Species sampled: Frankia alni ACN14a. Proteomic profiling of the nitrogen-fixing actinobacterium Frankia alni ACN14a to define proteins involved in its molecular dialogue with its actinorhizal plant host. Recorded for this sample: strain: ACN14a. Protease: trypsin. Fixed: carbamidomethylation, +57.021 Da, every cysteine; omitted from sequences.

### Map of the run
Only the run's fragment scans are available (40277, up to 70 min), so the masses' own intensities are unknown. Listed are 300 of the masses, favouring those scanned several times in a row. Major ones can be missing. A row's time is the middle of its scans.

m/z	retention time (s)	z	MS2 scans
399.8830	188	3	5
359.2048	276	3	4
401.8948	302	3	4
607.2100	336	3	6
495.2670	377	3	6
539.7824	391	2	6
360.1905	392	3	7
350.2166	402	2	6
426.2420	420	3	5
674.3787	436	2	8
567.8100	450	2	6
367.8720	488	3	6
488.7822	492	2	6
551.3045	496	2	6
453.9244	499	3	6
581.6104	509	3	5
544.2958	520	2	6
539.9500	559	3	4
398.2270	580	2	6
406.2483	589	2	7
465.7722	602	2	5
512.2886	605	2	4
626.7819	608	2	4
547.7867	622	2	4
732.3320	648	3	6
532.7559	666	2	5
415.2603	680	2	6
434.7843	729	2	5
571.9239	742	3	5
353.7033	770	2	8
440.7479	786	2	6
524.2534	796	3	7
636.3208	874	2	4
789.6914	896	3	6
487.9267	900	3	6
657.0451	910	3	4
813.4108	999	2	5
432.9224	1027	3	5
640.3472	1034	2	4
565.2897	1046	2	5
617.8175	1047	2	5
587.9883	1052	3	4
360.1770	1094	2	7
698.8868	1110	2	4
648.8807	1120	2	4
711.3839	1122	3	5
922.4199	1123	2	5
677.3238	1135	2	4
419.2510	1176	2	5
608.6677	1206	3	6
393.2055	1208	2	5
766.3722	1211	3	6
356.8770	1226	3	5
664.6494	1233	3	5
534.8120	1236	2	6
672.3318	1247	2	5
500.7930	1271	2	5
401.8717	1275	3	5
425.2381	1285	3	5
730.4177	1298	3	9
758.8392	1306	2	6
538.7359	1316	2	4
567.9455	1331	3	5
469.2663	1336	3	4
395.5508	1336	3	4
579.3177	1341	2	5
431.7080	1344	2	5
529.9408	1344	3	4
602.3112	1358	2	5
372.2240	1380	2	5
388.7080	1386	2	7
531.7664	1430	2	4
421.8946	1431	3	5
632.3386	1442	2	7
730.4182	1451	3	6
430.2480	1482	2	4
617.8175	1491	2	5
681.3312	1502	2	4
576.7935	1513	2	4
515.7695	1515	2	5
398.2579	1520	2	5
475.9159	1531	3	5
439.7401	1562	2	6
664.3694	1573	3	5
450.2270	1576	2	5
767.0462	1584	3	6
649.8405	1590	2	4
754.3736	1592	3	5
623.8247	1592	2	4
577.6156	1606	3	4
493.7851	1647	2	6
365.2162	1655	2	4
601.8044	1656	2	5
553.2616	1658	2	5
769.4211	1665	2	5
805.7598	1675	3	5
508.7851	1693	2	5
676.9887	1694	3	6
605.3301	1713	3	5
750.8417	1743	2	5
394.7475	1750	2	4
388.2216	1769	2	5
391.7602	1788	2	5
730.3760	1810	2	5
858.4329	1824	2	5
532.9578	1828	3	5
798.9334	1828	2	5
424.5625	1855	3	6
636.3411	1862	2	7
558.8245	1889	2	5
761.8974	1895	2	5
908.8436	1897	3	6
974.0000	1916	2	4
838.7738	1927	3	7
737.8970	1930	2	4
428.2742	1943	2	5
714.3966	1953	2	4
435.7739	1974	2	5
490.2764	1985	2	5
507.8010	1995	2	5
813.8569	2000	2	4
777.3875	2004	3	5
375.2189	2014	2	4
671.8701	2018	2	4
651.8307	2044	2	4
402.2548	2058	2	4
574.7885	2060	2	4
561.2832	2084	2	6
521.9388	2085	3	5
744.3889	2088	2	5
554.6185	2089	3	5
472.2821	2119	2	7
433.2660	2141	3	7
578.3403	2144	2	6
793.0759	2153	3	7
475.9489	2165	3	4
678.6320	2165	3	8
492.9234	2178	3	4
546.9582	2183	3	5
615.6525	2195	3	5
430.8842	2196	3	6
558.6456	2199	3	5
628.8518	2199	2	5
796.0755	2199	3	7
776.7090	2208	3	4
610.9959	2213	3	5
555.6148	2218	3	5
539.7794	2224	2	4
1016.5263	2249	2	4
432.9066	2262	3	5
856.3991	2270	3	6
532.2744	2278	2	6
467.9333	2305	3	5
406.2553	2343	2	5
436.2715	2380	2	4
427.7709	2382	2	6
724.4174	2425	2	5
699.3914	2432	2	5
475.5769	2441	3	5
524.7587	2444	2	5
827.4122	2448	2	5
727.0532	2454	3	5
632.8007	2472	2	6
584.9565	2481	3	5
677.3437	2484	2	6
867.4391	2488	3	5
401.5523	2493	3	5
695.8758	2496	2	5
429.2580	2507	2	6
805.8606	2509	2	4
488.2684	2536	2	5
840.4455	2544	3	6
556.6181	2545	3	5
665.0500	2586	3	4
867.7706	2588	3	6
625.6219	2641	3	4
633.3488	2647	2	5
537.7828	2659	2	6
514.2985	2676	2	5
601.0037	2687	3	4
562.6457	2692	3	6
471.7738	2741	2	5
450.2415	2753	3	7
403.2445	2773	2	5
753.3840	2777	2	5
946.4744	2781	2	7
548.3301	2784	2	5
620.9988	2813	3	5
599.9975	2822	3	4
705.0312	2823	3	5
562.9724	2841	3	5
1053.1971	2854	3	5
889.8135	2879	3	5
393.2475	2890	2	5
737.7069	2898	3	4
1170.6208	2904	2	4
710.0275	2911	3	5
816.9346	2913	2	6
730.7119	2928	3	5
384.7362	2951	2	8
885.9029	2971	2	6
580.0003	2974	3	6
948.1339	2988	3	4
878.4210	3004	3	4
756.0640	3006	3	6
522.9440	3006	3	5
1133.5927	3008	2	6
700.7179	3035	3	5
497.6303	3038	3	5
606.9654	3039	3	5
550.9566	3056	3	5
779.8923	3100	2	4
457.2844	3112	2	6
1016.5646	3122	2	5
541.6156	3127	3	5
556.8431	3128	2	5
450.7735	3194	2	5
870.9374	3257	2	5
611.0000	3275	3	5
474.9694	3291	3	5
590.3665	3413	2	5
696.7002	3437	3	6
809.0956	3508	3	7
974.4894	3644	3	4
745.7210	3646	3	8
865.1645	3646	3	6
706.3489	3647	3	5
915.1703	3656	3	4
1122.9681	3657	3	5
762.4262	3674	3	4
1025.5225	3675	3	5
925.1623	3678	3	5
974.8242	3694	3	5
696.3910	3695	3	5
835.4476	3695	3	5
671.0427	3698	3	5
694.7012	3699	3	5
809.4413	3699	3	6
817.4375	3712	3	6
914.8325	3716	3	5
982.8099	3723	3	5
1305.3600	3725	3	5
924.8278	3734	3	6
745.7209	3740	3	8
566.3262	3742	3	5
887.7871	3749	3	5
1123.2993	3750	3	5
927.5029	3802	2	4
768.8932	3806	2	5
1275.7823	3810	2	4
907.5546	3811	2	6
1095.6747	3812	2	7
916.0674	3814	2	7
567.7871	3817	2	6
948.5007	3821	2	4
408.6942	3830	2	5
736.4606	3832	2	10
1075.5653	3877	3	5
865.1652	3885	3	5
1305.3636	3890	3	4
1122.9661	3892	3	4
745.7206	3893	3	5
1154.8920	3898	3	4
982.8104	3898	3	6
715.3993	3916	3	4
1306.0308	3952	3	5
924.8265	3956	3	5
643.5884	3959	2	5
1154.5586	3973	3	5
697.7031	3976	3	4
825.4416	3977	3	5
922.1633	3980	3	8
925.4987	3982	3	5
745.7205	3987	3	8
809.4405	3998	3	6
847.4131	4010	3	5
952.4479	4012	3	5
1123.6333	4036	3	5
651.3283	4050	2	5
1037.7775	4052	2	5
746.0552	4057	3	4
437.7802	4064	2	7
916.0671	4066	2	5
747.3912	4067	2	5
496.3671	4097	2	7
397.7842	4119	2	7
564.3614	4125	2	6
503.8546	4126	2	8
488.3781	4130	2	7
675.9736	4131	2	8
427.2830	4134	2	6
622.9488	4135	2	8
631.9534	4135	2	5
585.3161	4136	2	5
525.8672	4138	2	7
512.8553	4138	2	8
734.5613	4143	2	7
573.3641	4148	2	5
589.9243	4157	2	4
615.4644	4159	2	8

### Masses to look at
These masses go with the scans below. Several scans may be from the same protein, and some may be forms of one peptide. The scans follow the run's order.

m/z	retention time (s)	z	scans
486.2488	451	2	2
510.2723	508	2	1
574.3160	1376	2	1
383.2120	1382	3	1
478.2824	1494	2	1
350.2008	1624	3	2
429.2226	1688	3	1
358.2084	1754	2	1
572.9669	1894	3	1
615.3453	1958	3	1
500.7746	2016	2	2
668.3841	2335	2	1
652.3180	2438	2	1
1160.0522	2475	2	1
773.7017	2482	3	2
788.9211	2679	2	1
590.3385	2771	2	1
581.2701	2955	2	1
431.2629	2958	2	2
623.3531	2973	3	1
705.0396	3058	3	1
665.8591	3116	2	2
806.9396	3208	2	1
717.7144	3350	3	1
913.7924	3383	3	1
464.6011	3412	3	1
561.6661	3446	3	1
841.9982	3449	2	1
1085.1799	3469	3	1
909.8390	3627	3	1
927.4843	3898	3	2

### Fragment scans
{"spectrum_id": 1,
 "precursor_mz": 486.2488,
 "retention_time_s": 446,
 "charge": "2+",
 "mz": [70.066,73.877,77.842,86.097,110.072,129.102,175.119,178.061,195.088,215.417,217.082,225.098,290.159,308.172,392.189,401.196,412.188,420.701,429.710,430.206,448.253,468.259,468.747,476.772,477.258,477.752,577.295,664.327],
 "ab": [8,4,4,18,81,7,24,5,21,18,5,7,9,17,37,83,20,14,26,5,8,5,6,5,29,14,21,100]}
Assignment: LGHSESVSR, 99%
From: Leucine--tRNA ligase (leuS, Q0RCJ1)
What each peak is:
y1 +R: 175.12
y4 +SVS: 448.25
y5 +E: 577.30
y6 +S: 664.33
y7++ +H: 401.20
y8++ +G: 429.71
b3 +LGH: 308.17
y7-H2O++: 392.19
y8-H2O++: 420.70
b3-H2O: 290.16
internal GH: 195.09
internal SE: 217.08
internal HS: 225.10
imm. L/I: 86.10
imm. H: 110.07

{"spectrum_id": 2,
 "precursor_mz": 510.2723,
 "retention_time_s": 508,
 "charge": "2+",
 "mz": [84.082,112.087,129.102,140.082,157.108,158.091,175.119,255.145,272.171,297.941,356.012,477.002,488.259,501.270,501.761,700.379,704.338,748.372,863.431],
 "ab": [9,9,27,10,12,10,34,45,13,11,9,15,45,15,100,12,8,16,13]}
Assignment: RYGQAATPR, 99%
From: Leucine--tRNA ligase (leuS, Q0RCJ1)
What each peak is:
y1 +R: 175.12
y2 +P: 272.17
y7: 700.38
y8 +Y: 863.43
b7: 748.37
y1-H2O: 157.11
y1-NH3: 158.09
y2-NH3: 255.15
precursor-H2O++: 501.27
precursor-NH3++: 501.76
imm. R-NH3: 112.09

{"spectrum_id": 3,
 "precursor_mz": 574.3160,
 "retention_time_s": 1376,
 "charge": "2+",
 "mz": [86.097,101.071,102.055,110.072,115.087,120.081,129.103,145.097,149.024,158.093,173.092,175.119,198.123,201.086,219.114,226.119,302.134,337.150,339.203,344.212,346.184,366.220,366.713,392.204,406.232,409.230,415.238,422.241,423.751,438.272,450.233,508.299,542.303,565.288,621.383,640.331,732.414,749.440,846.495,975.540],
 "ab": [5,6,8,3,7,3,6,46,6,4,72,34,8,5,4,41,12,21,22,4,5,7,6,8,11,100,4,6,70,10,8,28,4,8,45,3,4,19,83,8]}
Assignment: TAEPQLVPHR, 99%
From: 6-phosphogluconolactonase (devB, Q0RH15)
What each peak is:
y1 +R: 175.12
y3 +PH: 409.23
y4 +V: 508.30
y5 +L: 621.38
y6 +Q: 749.44
y7 +P: 846.50
y7++: 423.75
y8 +E: 975.54
b2 +TA: 173.09
b3 +E: 302.13
b6 +PQL: 640.33
y1-NH3: 158.09
y3-NH3: 392.20
y6-NH3: 732.41
y6-NH3++: 366.71
y7-NH3++: 415.24
a2: 145.10
internal PQ-CO: 198.12
internal AE: 201.09
internal PQ: 226.12
internal PQL: 339.20
internal PQLV: 438.27
imm. L/I: 86.10
imm. Q: 101.07
imm. E: 102.06
imm. H: 110.07

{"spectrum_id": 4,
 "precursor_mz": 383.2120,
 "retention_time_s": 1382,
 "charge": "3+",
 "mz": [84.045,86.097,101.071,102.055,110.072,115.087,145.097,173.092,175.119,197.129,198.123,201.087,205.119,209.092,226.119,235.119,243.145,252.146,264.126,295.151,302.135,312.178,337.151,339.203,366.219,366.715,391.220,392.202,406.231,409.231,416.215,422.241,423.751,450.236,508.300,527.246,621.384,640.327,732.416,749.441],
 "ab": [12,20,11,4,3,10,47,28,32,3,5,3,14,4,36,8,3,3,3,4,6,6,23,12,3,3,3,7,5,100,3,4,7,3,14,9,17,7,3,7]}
The same neutral mass as scan 3, in a different charge state and at about the same time. The peaks in common include scan 3's b3, b6, y1, y3, y4, y5, y6 and y7++.
Assignment: TAEPQLVPHR, 99%
From: 6-phosphogluconolactonase (devB, Q0RH15)
What each peak is:
y1 +R: 175.12
y2 +H: 312.18
y3 +P: 409.23
y3++: 205.12
y4 +V: 508.30
y5 +L: 621.38
y6 +Q: 749.44
y7++ +P: 423.75
b2 +TA: 173.09
b3 +E: 302.14
b5 +PQ: 527.25
b6 +L: 640.33
y2-NH3: 295.15
y3-H2O: 391.22
y3-NH3: 392.20
y6-NH3: 732.42
y6-NH3++: 366.72
a2: 145.10
internal VP: 197.13
internal PQ-CO: 198.12
internal AE: 201.09
internal PQ: 226.12
internal PH: 235.12
internal PQL: 339.20
imm. E-H2O: 84.05
imm. L/I: 86.10
imm. Q: 101.07
imm. E: 102.06
imm. H: 110.07

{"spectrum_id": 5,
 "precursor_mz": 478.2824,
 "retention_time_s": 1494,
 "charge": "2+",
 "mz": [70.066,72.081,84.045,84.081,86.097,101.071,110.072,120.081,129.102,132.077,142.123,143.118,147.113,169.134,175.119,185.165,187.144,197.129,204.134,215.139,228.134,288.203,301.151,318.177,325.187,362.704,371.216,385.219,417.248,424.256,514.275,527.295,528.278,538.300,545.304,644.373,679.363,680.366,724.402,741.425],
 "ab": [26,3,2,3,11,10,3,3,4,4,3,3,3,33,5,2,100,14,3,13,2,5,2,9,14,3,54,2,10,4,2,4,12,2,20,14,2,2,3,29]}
Assignment: TIPVQVNGK, 99%
From: Leucine--tRNA ligase (leuS, Q0RCJ1)
What each peak is:
y1 +K: 147.11
y2 +G: 204.13
y3 +N: 318.18
y4 +V: 417.25
y5 +Q: 545.30
y6 +V: 644.37
y7 +P: 741.43
y7++: 371.22
b2 +TI: 215.14
y1-H2O: 129.10
y3-NH3: 301.15
y5-NH3: 528.28
y7-NH3: 724.40
y7-NH3++: 362.70
b2-H2O: 197.13
a2: 187.14
internal VQ: 228.13
internal PVQ: 325.19
internal PVQV: 424.26
internal PVQVN: 538.30
imm. P: 70.07
imm. V: 72.08
imm. Q-NH3: 84.05
imm. K-NH3: 84.08
imm. L/I: 86.10
imm. Q: 101.07

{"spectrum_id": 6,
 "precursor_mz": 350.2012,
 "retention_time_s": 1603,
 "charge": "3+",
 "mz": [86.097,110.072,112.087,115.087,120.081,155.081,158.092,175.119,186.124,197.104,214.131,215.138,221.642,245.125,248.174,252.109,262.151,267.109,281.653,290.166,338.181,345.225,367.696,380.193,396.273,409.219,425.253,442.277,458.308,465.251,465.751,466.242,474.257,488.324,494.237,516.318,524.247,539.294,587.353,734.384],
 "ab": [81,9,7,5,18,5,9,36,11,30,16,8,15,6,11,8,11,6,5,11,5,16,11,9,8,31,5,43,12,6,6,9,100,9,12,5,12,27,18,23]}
Assignment: IEHNIPGLR, 99%
From: Transcriptional regulator (FRAAL0962, Q0RS37)
What each peak is:
y1 +R: 175.12
y3 +GL: 345.23
y4 +P: 442.28
y4++: 221.64
b3 +IEH: 380.19
b4 +N: 494.24
y1-NH3: 158.09
y4-NH3: 425.25
a2: 215.14
a4: 466.24
imm. L/I: 86.10
imm. H: 110.07
imm. R-NH3: 112.09

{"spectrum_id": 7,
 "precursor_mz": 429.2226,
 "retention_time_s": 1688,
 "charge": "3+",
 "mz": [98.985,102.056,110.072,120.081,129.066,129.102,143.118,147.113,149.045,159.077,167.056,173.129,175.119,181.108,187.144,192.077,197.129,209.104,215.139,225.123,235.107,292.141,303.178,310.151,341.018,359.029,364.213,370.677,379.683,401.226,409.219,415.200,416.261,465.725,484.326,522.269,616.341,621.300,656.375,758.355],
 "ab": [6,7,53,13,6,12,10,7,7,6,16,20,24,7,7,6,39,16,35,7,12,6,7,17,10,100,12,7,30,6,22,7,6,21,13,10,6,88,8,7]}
Assignment: ELLTAHPDYAR, 99%
From: Leucine--tRNA ligase (leuS, Q0RCJ1)
What each peak is:
y1 +R: 175.12
y3 +YA: 409.22
y5 +PD: 621.30
y6 +H: 758.36
y6++: 379.68
y7++ +A: 415.20
y8++ +T: 465.73
y9++ +L: 522.27
y6-H2O++: 370.68
b2-H2O: 225.12
a1: 102.06
a2: 215.14
internal AH-CO: 181.11
internal AH: 209.10
internal YA: 235.11
internal TAH-H2O: 292.14
internal TAH: 310.15
imm. H: 110.07

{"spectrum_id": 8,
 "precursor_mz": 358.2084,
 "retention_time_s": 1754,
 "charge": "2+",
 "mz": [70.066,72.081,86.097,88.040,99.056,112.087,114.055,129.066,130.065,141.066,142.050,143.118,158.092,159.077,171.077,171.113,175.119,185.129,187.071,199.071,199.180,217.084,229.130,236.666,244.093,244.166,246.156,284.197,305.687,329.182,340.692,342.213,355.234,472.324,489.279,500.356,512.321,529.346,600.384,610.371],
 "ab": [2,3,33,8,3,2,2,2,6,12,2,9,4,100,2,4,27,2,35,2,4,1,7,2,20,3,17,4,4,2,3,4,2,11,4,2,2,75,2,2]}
Assignment: DAGLLAR, 98%
From: 6-phosphogluconolactonase (devB, Q0RH15)
What each peak is:
y1 +R: 175.12
y2 +A: 246.16
y4 +LL: 472.32
y4++: 236.67
y5 +G: 529.35
y6 +A: 600.38
b2 +DA: 187.07
b3 +G: 244.09
y1-NH3: 158.09
y2-NH3: 229.13
y3-NH3: 342.21
y5-NH3: 512.32
a1: 88.04
a2: 159.08
internal AG: 129.07
internal GL-CO: 143.12
internal GL: 171.11
internal LA: 185.13
internal GLL: 284.20
internal AGLL: 355.23
imm. L/I: 86.10
imm. R-NH3: 112.09

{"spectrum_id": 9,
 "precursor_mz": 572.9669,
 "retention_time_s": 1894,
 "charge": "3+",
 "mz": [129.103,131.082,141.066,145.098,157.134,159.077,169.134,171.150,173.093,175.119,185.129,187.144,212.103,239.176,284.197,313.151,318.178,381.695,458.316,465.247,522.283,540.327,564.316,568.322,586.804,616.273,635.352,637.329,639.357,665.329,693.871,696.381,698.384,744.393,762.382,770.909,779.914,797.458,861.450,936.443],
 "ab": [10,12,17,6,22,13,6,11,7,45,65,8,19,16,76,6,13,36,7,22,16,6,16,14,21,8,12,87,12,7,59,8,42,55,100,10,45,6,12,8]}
Assignment: GTATLTEQGGRELIDR, 90%
From: Pyridoxamine 5'-phosphate oxidase N-terminal domain-containing protein (FRAAL6522, Q0RBN9)
What each peak is:
y1 +R: 175.12
y9++: 522.28
y10++ +E: 586.80
y11++ +T: 637.33
y12++ +L: 693.87
y13++ +T: 744.39
y14++ +A: 779.91
b2 +GT: 159.08
y14-H2O++: 770.91
b2-H2O: 141.07
b3-H2O: 212.10
b4-H2O: 313.15
a2: 131.08
internal TA-CO: 145.10
internal TA: 173.09

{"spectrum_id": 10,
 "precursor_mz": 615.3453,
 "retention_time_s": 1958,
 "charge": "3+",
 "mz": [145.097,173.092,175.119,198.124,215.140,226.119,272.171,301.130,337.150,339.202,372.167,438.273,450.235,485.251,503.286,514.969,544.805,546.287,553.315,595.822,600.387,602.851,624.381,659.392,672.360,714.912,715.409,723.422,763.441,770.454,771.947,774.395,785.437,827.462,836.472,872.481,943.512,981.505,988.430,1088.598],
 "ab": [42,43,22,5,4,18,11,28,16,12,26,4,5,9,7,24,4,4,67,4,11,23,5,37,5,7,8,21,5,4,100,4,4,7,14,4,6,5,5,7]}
Relative to scan 3, the neutral mass is about 696.40 Da heavier. The peaks in common include scan 3's b2 and y1. Shifted by that mass, divided by the ion's charge: that scan's y7++ to 771.95 (y14++ here).
Assignment: TAEPQLVPHRDAGLLAR, 99%
From: 6-phosphogluconolactonase (devB, Q0RH15)
What each peak is:
y1 +R: 175.12
y6: 600.39
y7 +D: 715.41
y10++ +PHR: 553.32
y11++ +V: 602.85
y12++ +L: 659.39
y13++ +Q: 723.42
y14++ +P: 771.95
y14+++: 514.97
y15++ +E: 836.47
b2 +TA: 173.09
y10-NH3: 1088.60
y10-NH3++: 544.81
y13-NH3++: 714.91
y14-NH3++: 763.44
y15-H2O++: 827.46
a2: 145.10
internal PQ-CO: 198.12
internal PQ: 226.12
internal PQL: 339.20
internal PQLV: 438.27

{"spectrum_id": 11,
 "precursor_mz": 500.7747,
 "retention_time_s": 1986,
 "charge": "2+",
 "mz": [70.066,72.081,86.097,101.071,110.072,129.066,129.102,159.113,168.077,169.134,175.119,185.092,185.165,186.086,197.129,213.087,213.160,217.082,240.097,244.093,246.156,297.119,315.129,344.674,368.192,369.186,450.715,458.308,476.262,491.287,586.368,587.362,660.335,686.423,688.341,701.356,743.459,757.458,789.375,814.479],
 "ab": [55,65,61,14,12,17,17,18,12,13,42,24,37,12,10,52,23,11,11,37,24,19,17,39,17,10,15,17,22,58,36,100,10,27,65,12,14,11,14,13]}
Assignment: AGDAVEVLAR, 99%
From: Pyridoxal 5'-phosphate synthase subunit PdxT (pdxT, Q0RNV0)
What each peak is:
y1 +R: 175.12
y2 +A: 246.16
y4 +VL: 458.31
y6 +VE: 686.42
y7 +A: 757.46
b2 +AG: 129.07
b3 +D: 244.09
b4 +A: 315.13
b4-H2O: 297.12
a2: 101.07
internal VL-CO: 185.17
internal VL: 213.16
imm. V: 72.08
imm. L/I: 86.10

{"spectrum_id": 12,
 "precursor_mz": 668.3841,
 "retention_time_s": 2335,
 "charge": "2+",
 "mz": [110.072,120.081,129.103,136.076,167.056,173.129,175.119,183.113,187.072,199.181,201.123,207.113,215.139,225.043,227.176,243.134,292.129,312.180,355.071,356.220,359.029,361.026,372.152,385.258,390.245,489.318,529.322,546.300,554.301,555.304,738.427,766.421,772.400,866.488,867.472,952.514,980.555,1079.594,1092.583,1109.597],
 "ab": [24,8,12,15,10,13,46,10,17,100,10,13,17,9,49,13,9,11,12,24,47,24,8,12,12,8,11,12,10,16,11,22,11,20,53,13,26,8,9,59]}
Assignment: LIELTNYVSKR, 99%
From: Leucine--tRNA ligase (leuS, Q0RCJ1)
What each peak is:
y1 +R: 175.12
y3 +SK: 390.25
y4 +V: 489.32
y6 +NY: 766.42
y7 +T: 867.47
y8 +L: 980.56
y9 +E: 1109.60
y9++: 555.30
b2 +LI: 227.18
b3 +E: 356.22
y9-NH3: 1092.58
y9-H2O++: 546.30
a2: 199.18
internal LT: 215.14
internal IE: 243.13
imm. Y: 136.08
Likely co-fragmented peptide: DAAGGVQAIIEHR/2 at m/z 668.85, with b2 187.07, y2 312.18, b5 372.15, y6 738.43, y7 866.49, y10 1079.59

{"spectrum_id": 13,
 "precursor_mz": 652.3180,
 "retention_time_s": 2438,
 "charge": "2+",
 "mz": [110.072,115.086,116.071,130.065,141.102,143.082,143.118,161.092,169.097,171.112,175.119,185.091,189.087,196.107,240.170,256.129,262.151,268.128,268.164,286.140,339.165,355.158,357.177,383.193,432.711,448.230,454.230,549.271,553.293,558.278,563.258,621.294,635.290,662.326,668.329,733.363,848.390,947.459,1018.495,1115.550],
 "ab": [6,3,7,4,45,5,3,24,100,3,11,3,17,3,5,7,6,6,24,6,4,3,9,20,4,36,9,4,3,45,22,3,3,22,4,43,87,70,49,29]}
Assignment: TSPAVDAVDWSR, 99%
From: 6-phosphogluconolactonase (devB, Q0RH15)
What each peak is:
y1 +R: 175.12
y2 +S: 262.15
y3 +W: 448.23
y4 +D: 563.26
y5 +V: 662.33
y6 +A: 733.36
y7 +D: 848.39
y8 +V: 947.46
y9 +A: 1018.50
y10 +P: 1115.55
y10++: 558.28
b2 +TS: 189.09
b3 +P: 286.14
b4 +A: 357.18
y10-H2O++: 549.27
b3-H2O: 268.13
b4-H2O: 339.17
a2: 161.09
internal PA-CO: 141.10
internal AV-CO: 143.12
internal PA: 169.10
internal AV: 171.11
internal SP: 185.09
internal SPA: 256.13
internal PAV: 268.16
internal PAVD: 383.19
internal PAVDA: 454.23

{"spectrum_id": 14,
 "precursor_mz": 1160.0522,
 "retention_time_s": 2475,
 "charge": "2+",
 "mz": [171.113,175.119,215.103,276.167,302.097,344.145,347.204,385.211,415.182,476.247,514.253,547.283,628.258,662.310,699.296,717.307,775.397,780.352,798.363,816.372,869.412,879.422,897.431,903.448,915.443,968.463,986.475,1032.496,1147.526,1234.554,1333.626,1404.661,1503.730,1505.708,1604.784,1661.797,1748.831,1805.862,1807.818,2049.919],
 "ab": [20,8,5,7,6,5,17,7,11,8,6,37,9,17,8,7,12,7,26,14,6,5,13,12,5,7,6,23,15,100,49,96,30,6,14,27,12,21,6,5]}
Assignment: AVVDEGSGTVAVSDEQLDAEATR, 99%
From: Leucine--tRNA ligase (leuS, Q0RCJ1)
What each peak is:
y1 +R: 175.12
y2 +T: 276.17
y3 +A: 347.20
y4 +E: 476.25
y5 +A: 547.28
y6 +D: 662.31
y7 +L: 775.40
y8 +Q: 903.45
y9 +E: 1032.50
y10 +D: 1147.53
y11 +S: 1234.55
y12 +V: 1333.63
y13 +A: 1404.66
y14 +V: 1503.73
y15 +T: 1604.78
y16 +G: 1661.80
y17 +S: 1748.83
y18 +G: 1805.86
y20 +DE: 2049.92
b2 +AV: 171.11
b4 +VD: 385.21
b5 +E: 514.25
b9: 816.37
b10 +V: 915.44
b11 +A: 986.48
b9-H2O: 798.36
b10-H2O: 897.43
b11-H2O: 968.46
internal VD: 215.10
internal DEG: 302.10
internal VDE: 344.15

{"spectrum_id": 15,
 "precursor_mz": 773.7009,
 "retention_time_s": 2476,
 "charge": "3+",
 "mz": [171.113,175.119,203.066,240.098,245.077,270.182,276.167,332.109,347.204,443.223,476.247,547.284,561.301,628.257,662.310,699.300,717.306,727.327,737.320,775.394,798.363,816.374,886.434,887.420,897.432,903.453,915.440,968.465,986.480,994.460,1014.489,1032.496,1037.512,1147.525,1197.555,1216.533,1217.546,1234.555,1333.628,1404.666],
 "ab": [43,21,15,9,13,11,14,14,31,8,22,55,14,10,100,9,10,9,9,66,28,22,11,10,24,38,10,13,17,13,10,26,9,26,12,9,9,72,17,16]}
Same neutral mass as scan 14, at another charge and at about the same time. Recurring here: scan 14's y6, y7, y8, y9, y10, y11, y12 and y13.
Assignment: AVVDEGSGTVAVSDEQLDAEATR, 99%
From: Leucine--tRNA ligase (leuS, Q0RCJ1)
What each peak is:
y1 +R: 175.12
y2 +T: 276.17
y3 +A: 347.20
y4 +E: 476.25
y5 +A: 547.28
y6 +D: 662.31
y7 +L: 775.39
y8 +Q: 903.45
y9 +E: 1032.50
y10 +D: 1147.53
y11 +S: 1234.56
y12 +V: 1333.63
y13 +A: 1404.67
b2 +AV: 171.11
b3 +V: 270.18
b9: 816.37
b10 +V: 915.44
b11 +A: 986.48
y8-NH3: 886.43
y8-H2O++: 443.22
y9-H2O: 1014.49
b9-H2O: 798.36
b10-H2O: 897.43
b11-H2O: 968.47
internal SD: 203.07
internal DE: 245.08
internal SDE: 332.11

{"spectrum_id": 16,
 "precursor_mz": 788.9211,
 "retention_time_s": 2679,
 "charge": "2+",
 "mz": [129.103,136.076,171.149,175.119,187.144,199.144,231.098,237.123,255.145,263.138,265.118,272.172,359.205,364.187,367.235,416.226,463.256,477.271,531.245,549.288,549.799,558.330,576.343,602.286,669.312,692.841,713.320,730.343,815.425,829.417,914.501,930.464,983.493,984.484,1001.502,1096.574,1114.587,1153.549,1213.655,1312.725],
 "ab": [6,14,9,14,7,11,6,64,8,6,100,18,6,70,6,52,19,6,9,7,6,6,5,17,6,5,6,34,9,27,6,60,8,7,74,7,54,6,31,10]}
Assignment: TYVVLATVQADGSPR, 99%
From: Pyridoxamine 5'-phosphate oxidase N-terminal domain-containing protein (FRAAL6522, Q0RBN9)
What each peak is:
y1 +R: 175.12
y2 +P: 272.17
y3 +S: 359.21
y4 +G: 416.23
y6 +AD: 602.29
y7 +Q: 730.34
y8 +V: 829.42
y9 +T: 930.46
y10 +A: 1001.50
y11 +L: 1114.59
y12 +V: 1213.66
y13 +V: 1312.73
b2 +TY: 265.12
b3 +V: 364.19
b4 +V: 463.26
b5 +L: 576.34
y2-NH3: 255.15
y7-NH3: 713.32
y10-H2O: 983.49
y10-NH3: 984.48
y11-H2O: 1096.57
y11-NH3++: 549.29
b5-H2O: 558.33
a2: 237.12
internal VV-CO: 171.15
internal VV: 199.14
internal YV: 263.14
imm. Y: 136.08

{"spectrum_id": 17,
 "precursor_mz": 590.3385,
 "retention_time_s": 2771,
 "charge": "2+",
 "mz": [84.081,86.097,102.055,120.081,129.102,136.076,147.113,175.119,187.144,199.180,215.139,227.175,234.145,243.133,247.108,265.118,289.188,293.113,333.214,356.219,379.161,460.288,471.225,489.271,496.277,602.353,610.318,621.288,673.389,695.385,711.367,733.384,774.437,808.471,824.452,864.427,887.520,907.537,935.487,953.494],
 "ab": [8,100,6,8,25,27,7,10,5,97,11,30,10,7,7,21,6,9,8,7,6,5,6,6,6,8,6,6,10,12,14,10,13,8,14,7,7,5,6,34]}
Against scan 12, the neutral mass is about 156.09 Da lighter. The peaks in common include scan 12's b2 and b3. Shifted by that mass: that scan's y6 to 610.32 (y5 here), y7 to 711.37 (y6 here), y8 to 824.45 (y7 here), y9 to 953.49 (y8 here).
Assignment: LIELTNYVSK, 90%
From: Leucine--tRNA ligase (leuS, Q0RCJ1)
What each peak is:
y1 +K: 147.11
y2 +S: 234.15
y3 +V: 333.21
y4 +Y: 496.28
y5 +N: 610.32
y6 +T: 711.37
y7 +L: 824.45
y8 +E: 953.49
b2 +LI: 227.18
b3 +E: 356.22
y1-H2O: 129.10
y8-H2O: 935.49
a2: 199.18
internal LT-CO: 187.14
internal LT: 215.14
internal IE: 243.13
internal TNY: 379.16
imm. K-NH3: 84.08
imm. L/I: 86.10
imm. E: 102.06
imm. Y: 136.08
Likely co-fragmented peptide: VLRPGGDLVMSADALTR/3 at m/z 590.99, with y1 175.12, y4 460.29, b7 695.39, y7 733.38, b8 808.47, y8 864.43, b9 907.54

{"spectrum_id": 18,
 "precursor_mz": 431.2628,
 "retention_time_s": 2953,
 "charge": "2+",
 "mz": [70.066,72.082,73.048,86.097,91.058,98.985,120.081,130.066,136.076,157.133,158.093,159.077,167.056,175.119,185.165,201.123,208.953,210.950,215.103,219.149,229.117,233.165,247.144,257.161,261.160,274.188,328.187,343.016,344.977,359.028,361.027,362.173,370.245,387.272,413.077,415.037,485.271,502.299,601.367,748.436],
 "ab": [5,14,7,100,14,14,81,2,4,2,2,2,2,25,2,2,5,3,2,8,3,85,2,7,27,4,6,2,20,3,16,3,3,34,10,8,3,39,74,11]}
Assignment: LFVDIVR, 99%
From: Pyridoxal 5'-phosphate synthase subunit PdxT (pdxT, Q0RNV0)
What each peak is:
y1 +R: 175.12
y2 +V: 274.19
y3 +I: 387.27
y4 +D: 502.30
y5 +V: 601.37
y6 +F: 748.44
b2 +LF: 261.16
y1-NH3: 158.09
y2-NH3: 257.16
y3-NH3: 370.25
y4-NH3: 485.27
a2: 233.17
internal DI-CO: 201.12
internal VD: 215.10
internal FV-CO: 219.15
internal DI: 229.12
internal FV: 247.14
internal VDI: 328.19
internal FVD: 362.17
imm. V: 72.08
imm. L/I: 86.10
imm. F: 120.08

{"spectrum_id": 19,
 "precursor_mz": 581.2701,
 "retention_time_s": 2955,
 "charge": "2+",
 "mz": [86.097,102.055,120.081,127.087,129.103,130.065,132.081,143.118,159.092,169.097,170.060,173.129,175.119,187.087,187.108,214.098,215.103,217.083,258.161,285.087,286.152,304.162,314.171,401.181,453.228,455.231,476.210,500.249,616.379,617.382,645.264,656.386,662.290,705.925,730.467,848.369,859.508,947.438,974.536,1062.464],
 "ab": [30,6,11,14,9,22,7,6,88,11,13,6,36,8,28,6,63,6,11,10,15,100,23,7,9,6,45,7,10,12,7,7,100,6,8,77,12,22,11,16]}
Assignment: VDVWWGDER, 99%
From: 6-phosphogluconolactonase (devB, Q0RH15)
What each peak is:
y1 +R: 175.12
y2 +E: 304.16
y4 +GD: 476.21
y5 +W: 662.29
y6 +W: 848.37
y7 +V: 947.44
y8 +D: 1062.46
b2 +VD: 215.10
b3 +V: 314.17
b4 +W: 500.25
y2-H2O: 286.15
y3-H2O: 401.18
y5-NH3: 645.26
a2: 187.11
imm. E: 102.06
imm. W: 159.09

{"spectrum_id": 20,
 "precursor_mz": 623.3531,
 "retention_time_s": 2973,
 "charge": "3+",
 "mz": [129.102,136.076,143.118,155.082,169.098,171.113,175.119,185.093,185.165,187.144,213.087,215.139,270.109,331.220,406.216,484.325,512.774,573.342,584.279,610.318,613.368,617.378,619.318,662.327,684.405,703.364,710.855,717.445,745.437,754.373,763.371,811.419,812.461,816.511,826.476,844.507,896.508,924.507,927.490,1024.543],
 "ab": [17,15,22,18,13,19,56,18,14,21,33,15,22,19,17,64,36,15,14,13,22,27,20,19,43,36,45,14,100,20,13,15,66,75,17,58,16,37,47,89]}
Assignment: VRFTLQVPDGAAEPVIR, 99%
From: Leucine--tRNA ligase (leuS, Q0RCJ1)
What each peak is:
y1 +R: 175.12
y4 +PVI: 484.33
y5 +E: 613.37
y6 +A: 684.41
y8 +GA: 812.46
y9 +D: 927.49
y10 +P: 1024.54
y10++: 512.77
b5: 617.38
b6 +Q: 745.44
b7 +V: 844.51
a6: 717.45
a7: 816.51
internal PD-CO: 185.09
internal TL-CO: 187.14
internal PD: 213.09
internal TL: 215.14
internal PDG: 270.11

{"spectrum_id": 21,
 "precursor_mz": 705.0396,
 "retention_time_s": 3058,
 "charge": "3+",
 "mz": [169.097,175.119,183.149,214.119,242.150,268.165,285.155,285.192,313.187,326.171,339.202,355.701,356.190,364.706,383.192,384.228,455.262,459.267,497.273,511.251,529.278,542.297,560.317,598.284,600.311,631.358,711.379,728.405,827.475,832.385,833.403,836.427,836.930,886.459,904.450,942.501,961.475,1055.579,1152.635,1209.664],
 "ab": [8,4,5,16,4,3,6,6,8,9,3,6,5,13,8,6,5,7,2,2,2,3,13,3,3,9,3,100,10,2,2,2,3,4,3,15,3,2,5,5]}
Assignment: AAAVAASFSGAGPIDVPATGAVGR, 99%
From: 6-phosphogluconolactonase (devB, Q0RH15)
What each peak is:
y1 +R: 175.12
y5: 459.27
y6 +T: 560.32
y7 +A: 631.36
y8 +P: 728.41
y8++: 364.71
y9 +V: 827.48
y10 +D: 942.50
y11 +I: 1055.58
y12 +P: 1152.64
y13 +G: 1209.66
b3 +AAA: 214.12
b4 +V: 313.19
b5 +A: 384.23
b6 +A: 455.26
b7 +S: 542.30
b11: 904.45
b12 +G: 961.48
y8-NH3: 711.38
y8-H2O++: 355.70
y8-NH3++: 356.19
a4: 285.19
internal PA: 169.10
internal AAV: 242.15
internal GPI: 268.17
internal GAVG: 285.16
internal PID: 326.17
internal AGPI: 339.20
internal GPID: 383.19
internal PATGAV: 497.27

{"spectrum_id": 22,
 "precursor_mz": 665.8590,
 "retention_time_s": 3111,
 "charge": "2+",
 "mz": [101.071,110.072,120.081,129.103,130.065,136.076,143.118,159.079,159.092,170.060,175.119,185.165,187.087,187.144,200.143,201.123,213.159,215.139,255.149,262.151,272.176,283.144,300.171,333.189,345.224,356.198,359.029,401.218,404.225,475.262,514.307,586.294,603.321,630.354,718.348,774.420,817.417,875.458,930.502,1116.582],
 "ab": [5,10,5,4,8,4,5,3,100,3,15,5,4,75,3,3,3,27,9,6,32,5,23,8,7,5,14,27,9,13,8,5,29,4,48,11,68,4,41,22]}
Assignment: TLWLVDQAAASR, 99%
From: 6-phosphogluconolactonase (devB, Q0RH15)
What each peak is:
y1 +R: 175.12
y2 +S: 262.15
y3 +A: 333.19
y4 +A: 404.23
y5 +A: 475.26
y6 +Q: 603.32
y7 +D: 718.35
y8 +V: 817.42
y9 +L: 930.50
y10 +W: 1116.58
b2 +TL: 215.14
b3 +W: 401.22
b4 +L: 514.31
y6-NH3: 586.29
a2: 187.14
internal LV-CO: 185.17
internal LV: 213.16
internal LW-CO: 272.18
internal LW: 300.17
imm. Q: 101.07
imm. W: 159.09

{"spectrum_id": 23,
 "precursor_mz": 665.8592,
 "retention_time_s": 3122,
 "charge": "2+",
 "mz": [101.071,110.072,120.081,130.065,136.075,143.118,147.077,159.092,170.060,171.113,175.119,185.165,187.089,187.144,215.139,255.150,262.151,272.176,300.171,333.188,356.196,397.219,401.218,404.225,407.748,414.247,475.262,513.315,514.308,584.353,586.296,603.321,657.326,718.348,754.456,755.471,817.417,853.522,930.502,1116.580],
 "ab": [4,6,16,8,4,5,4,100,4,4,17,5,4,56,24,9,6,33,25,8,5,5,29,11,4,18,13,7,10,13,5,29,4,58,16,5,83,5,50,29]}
Same precursor as scan 22 and at about the same time. The peaks in common include that scan's y3, y4, y5, y6, y7, y8, y9 and y10.
Assignment: TLWLVDQAAASR, 99%
From: 6-phosphogluconolactonase (devB, Q0RH15)
What each peak is:
y1 +R: 175.12
y2 +S: 262.15
y3 +A: 333.19
y4 +A: 404.23
y5 +A: 475.26
y6 +Q: 603.32
y7 +D: 718.35
y8 +V: 817.42
y9 +L: 930.50
y10 +W: 1116.58
b2 +TL: 215.14
b3 +W: 401.22
b4 +L: 514.31
y6-NH3: 586.30
a2: 187.14
internal LW-CO: 272.18
internal LW: 300.17
imm. Q: 101.07
imm. W: 159.09

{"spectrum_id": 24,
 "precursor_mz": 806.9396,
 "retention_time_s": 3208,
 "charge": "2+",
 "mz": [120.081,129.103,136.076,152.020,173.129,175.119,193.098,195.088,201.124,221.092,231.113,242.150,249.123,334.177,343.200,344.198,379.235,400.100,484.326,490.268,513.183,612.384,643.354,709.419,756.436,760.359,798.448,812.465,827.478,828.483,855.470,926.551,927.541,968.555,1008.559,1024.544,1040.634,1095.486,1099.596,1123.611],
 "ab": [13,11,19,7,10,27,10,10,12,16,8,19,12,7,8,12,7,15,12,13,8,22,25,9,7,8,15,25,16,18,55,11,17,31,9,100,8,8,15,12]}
Against scan 20, this peptide measures about 255.17 Da lighter. Recurring here: that scan's y1, y4, y8 and y10. Shifted by that mass: scan 20's b6 to 490.27 (b4 here).
Assignment: FTLQVPDGAAEPVIR, 90%
From: Leucine--tRNA ligase (leuS, Q0RCJ1)
What each peak is:
y1 +R: 175.12
y4 +PVI: 484.33
y8: 812.47
y10 +PD: 1024.54
y11 +V: 1123.61
b2 +FT: 249.12
b4 +LQ: 490.27
b2-H2O: 231.11
b3-H2O: 344.20
internal TLQ: 343.20
imm. F: 120.08

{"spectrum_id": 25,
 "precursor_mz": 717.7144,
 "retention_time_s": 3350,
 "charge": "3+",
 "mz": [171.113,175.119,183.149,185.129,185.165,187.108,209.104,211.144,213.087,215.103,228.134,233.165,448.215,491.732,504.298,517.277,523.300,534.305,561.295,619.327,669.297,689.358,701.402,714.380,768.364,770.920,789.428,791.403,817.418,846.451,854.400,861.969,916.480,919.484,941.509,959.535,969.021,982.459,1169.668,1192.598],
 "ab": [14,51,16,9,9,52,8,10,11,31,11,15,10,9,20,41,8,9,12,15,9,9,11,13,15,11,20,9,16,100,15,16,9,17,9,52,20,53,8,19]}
Assignment: DVVDGRPDQPLIGGLDMVVR, 99%
From: Pyridoxal 5'-phosphate synthase subunit PdxT (pdxT, Q0RNV0)
What each peak is:
y1 +R: 175.12
y4 +MVV: 504.30
y5 +D: 619.33
y7 +GL: 789.43
y8 +G: 846.45
y9 +I: 959.54
y11 +PL: 1169.67
y16++: 861.97
y17++ +D: 919.48
y18++ +V: 969.02
b2 +DV: 215.10
b8: 854.40
b9 +Q: 982.46
b9++: 491.73
b11 +PL: 1192.60
a2: 187.11
internal IG: 171.11
internal PL-CO: 183.15
internal PL: 211.14
internal PD: 213.09
internal IGG: 228.13

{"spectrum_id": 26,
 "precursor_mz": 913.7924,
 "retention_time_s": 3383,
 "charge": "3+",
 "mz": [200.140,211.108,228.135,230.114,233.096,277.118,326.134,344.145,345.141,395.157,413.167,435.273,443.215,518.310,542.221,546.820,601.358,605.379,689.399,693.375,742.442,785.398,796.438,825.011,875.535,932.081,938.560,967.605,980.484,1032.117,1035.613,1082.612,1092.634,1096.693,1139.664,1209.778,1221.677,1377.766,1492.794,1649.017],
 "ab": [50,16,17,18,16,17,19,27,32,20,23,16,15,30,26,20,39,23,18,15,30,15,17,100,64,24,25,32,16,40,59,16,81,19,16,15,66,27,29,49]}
Assignment: QVDSFEVDLDVDGVEGPPVHAVFIR, 90%
From: Pyridoxal 5'-phosphate synthase subunit PdxT (pdxT, Q0RNV0)
What each peak is:
y3 +FIR: 435.27
y5 +AV: 605.38
y6 +H: 742.44
y8 +PV: 938.56
y9 +P: 1035.61
y9++: 518.31
y10 +G: 1092.63
y10++: 546.82
y11 +E: 1221.68
y13 +GV: 1377.77
y14 +D: 1492.79
y15++ +V: 796.44
b2 +QV: 228.14
b2-NH3: 211.11
b3-NH3: 326.13
b4-NH3: 413.17
a2: 200.14
internal FE: 277.12
internal EVD: 344.15
internal VDLD: 443.22

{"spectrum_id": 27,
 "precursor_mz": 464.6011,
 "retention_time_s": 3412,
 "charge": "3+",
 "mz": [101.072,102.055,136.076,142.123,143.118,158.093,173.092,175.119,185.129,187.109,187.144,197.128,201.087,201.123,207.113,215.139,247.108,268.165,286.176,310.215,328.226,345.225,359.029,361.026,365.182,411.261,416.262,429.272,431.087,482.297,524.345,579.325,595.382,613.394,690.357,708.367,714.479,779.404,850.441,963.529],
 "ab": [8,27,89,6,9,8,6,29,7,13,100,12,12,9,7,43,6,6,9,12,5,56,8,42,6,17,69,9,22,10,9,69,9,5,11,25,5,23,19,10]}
Assignment: TIITLAAEYAGLR, 99%
From: Leucine--tRNA ligase (leuS, Q0RCJ1)
What each peak is:
y1 +R: 175.12
y3 +GL: 345.23
y4 +A: 416.26
y5 +Y: 579.33
y6 +E: 708.37
y7 +A: 779.40
y8 +A: 850.44
y9 +L: 963.53
b2 +TI: 215.14
b3 +I: 328.23
b4 +T: 429.27
b6 +LA: 613.39
y1-NH3: 158.09
y6-H2O: 690.36
b2-H2O: 197.13
b3-H2O: 310.22
b4-H2O: 411.26
b5-H2O: 524.35
b6-H2O: 595.38
a2: 187.14
internal AE-CO: 173.09
internal LA: 185.13
internal AE: 201.09
internal TLA-H2O: 268.17
internal TLA: 286.18
imm. E: 102.06
imm. Y: 136.08

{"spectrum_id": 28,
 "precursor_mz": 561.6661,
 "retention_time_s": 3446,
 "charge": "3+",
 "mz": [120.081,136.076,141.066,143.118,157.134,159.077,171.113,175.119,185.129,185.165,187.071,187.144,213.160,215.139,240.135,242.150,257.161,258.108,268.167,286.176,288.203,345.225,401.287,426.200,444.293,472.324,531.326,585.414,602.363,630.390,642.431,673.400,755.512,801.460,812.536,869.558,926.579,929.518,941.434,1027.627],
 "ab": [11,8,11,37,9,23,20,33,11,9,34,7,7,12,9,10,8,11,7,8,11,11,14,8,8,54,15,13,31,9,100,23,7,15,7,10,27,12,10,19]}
Assignment: GEASVVLTGGGIGIALLR, 99%
From: 6-phosphogluconolactonase (devB, Q0RH15)
What each peak is:
y1 +R: 175.12
y2 +L: 288.20
y3 +L: 401.29
y4 +A: 472.32
y5 +I: 585.41
y6 +G: 642.43
y7 +I: 755.51
y8 +G: 812.54
y9 +G: 869.56
y10 +G: 926.58
y11 +T: 1027.63
b2 +GE: 187.07
b3 +A: 258.11
b5-H2O: 426.20
a2: 159.08
internal IA-CO: 157.13
internal IA: 185.13
internal VL-CO: 185.17
internal LT-CO: 187.14
internal VL: 213.16
internal LT: 215.14
internal GIA: 242.15
internal SVV-H2O: 268.17
internal SVV: 286.18
Likely co-fragmented peptide: GLLTLALAGAGAAGTVAVR/3 at m/z 561.34, with b2 171.11, y3 345.23, y4 444.29, y6 602.36, y7 673.40, y9 801.46, y11 929.52

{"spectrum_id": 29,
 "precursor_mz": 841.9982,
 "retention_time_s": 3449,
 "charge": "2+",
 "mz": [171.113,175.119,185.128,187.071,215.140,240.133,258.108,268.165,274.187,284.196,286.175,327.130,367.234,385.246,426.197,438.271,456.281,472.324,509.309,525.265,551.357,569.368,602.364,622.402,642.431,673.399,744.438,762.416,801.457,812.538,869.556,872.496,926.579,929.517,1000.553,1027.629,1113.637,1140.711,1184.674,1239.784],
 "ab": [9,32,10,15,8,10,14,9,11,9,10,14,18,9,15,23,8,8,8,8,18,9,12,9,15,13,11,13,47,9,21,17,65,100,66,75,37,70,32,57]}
The same neutral mass as scan 28, at another charge and at about the same time. The peaks in common include that scan's b3, y1, y4, y6, y8, y9, y10 and y11.
Assignment: GEASVVLTGGGIGIALLR, 90%
From: 6-phosphogluconolactonase (devB, Q0RH15)
What each peak is:
y1 +R: 175.12
y4 +ALL: 472.32
y6 +GI: 642.43
y8 +GI: 812.54
y9 +G: 869.56
y10 +G: 926.58
y11 +T: 1027.63
y12 +L: 1140.71
y13 +V: 1239.78
b2 +GE: 187.07
b3 +A: 258.11
b4-H2O: 327.13
b5-H2O: 426.20
b6-H2O: 525.27
internal IA: 185.13
internal LT: 215.14
internal SVV-H2O: 268.17
internal SVV: 286.18
Likely co-fragmented peptide: GLLTLALAGAGAAGTVAVR/2 at m/z 841.50, with b2 171.11, y2 274.19, b3 284.20, b4 385.25, b6 569.37, y6 602.36, y7 673.40, y8 744.44, y9 801.46, y10 872.50, y11 929.52, y12 1000.55, y13 1113.64, y14 1184.67

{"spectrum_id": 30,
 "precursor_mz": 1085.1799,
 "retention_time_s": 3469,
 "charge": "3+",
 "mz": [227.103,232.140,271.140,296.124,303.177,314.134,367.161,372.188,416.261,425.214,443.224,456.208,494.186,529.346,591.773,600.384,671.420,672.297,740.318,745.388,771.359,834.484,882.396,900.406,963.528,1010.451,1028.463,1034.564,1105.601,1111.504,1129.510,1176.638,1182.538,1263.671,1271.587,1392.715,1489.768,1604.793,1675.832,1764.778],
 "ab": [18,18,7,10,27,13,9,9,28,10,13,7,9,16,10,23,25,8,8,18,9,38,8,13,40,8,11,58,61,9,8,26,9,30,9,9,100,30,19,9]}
Assignment: AAQTAGGDVEGATAASGYADPESAAAEYAALLAGR, 99%
From: 6-phosphogluconolactonase (devB, Q0RH15)
What each peak is:
y2 +GR: 232.14
y3 +A: 303.18
y4 +L: 416.26
y5 +L: 529.35
y6 +A: 600.38
y7 +A: 671.42
y8 +Y: 834.48
y9 +E: 963.53
y10 +A: 1034.56
y11 +A: 1105.60
y12 +A: 1176.64
y13 +S: 1263.67
y14 +E: 1392.72
y15 +P: 1489.77
y15++: 745.39
y16 +D: 1604.79
y17 +A: 1675.83
b3 +AAQ: 271.14
b4 +T: 372.19
b5 +A: 443.22
b8 +GGD: 672.30
b9 +V: 771.36
b10 +E: 900.41
b12 +GA: 1028.46
b13 +T: 1129.51
b15 +AA: 1271.59
b20: 1764.78
b5-H2O: 425.21
b10-H2O: 882.40
b12-H2O: 1010.45
b13-H2O: 1111.50
b14-H2O: 1182.54
internal PE: 227.10
internal PES-H2O: 296.12
internal PES: 314.13
internal PESAA: 456.21

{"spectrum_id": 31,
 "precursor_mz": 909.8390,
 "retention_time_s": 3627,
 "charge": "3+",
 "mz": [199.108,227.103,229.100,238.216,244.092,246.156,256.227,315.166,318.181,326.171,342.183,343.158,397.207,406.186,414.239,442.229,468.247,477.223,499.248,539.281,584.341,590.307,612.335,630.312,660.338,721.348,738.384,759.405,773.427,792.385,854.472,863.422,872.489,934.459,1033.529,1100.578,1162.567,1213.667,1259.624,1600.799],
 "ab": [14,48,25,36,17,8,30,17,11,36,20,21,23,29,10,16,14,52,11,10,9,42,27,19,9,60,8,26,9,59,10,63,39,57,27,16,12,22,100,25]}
Assignment: unidentified

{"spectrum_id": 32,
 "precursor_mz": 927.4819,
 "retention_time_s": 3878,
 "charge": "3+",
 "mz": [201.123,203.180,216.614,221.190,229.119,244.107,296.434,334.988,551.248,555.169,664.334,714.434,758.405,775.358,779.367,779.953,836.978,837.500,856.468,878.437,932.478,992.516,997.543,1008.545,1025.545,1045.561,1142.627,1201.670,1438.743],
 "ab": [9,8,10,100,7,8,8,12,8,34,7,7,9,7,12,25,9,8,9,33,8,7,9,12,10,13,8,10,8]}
Assignment: unknown

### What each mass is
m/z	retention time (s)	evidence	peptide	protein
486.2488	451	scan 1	LGHSESVSR	leuS
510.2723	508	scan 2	RYGQAATPR	leuS
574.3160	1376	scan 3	TAEPQLVPHR	devB
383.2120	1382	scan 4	TAEPQLVPHR	devB
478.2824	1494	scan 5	TIPVQVNGK	leuS
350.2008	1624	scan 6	IEHNIPGLR	Transcriptional regulator (Q0RS37)
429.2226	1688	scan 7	ELLTAHPDYAR	leuS
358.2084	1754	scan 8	DAGLLAR	devB
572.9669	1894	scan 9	GTATLTEQGGRELIDR	Pyridoxamine 5'-phosphate oxidase N-terminal domain-containing protein (Q0RBN9)
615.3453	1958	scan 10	TAEPQLVPHRDAGLLAR	devB
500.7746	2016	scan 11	AGDAVEVLAR	pdxT
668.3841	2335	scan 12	LIELTNYVSKR	leuS
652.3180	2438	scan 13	TSPAVDAVDWSR	devB
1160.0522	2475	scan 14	AVVDEGSGTVAVSDEQLDAEATR	leuS
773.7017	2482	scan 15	AVVDEGSGTVAVSDEQLDAEATR	leuS
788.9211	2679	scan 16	TYVVLATVQADGSPR	Pyridoxamine 5'-phosphate oxidase N-terminal domain-containing protein (Q0RBN9)
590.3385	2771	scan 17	LIELTNYVSK	leuS
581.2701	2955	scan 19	VDVWWGDER	devB
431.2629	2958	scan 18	LFVDIVR	pdxT
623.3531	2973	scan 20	VRFTLQVPDGAAEPVIR	leuS
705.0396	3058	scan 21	AAAVAASFSGAGPIDVPATGAVGR	devB
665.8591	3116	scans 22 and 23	TLWLVDQAAASR	devB
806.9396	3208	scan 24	FTLQVPDGAAEPVIR	leuS
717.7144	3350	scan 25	DVVDGRPDQPLIGGLDMVVR	pdxT
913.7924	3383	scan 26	QVDSFEVDLDVDGVEGPPVHAVFIR	pdxT
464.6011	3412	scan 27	TIITLAAEYAGLR	leuS
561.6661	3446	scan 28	GEASVVLTGGGIGIALLR	devB
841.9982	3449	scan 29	GEASVVLTGGGIGIALLR	devB
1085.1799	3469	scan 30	AAQTAGGDVEGATAASGYADPESAAAEYAALLAGR	devB
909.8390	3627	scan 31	unknown	-
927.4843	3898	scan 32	unknown	-

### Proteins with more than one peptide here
- Scans 1, 2, 5, 7, 12, 14, 15, 17, 20, 24 and 27: 10 peptides of Leucine--tRNA ligase (leuS, Q0RCJ1). These scans cover residues 895-917, 922-934, 942-960, 985-993 and 1010-1046 of its 1069 residues.
- Scans 3, 4, 8, 10, 13, 19, 21, 22, 23, 28, 29 and 30: 9 peptides of 6-phosphogluconolactonase (devB, Q0RH15). These scans cover residues 2-18, 36-53, 57-77, 113-147, 223-246 and 249-260 of its 266 residues.
- Scans 9 and 16: 2 peptides of Pyridoxamine 5'-phosphate oxidase N-terminal domain-containing protein (FRAAL6522, Q0RBN9). These scans cover residues 9-23 and 74-89 of its 122 residues.
- Scans 11, 18, 25 and 26: 4 peptides of Pyridoxal 5'-phosphate synthase subunit PdxT (pdxT, Q0RNV0). These scans cover residues 90-109, 116-140, 147-156 and 187-193 of its 199 residues.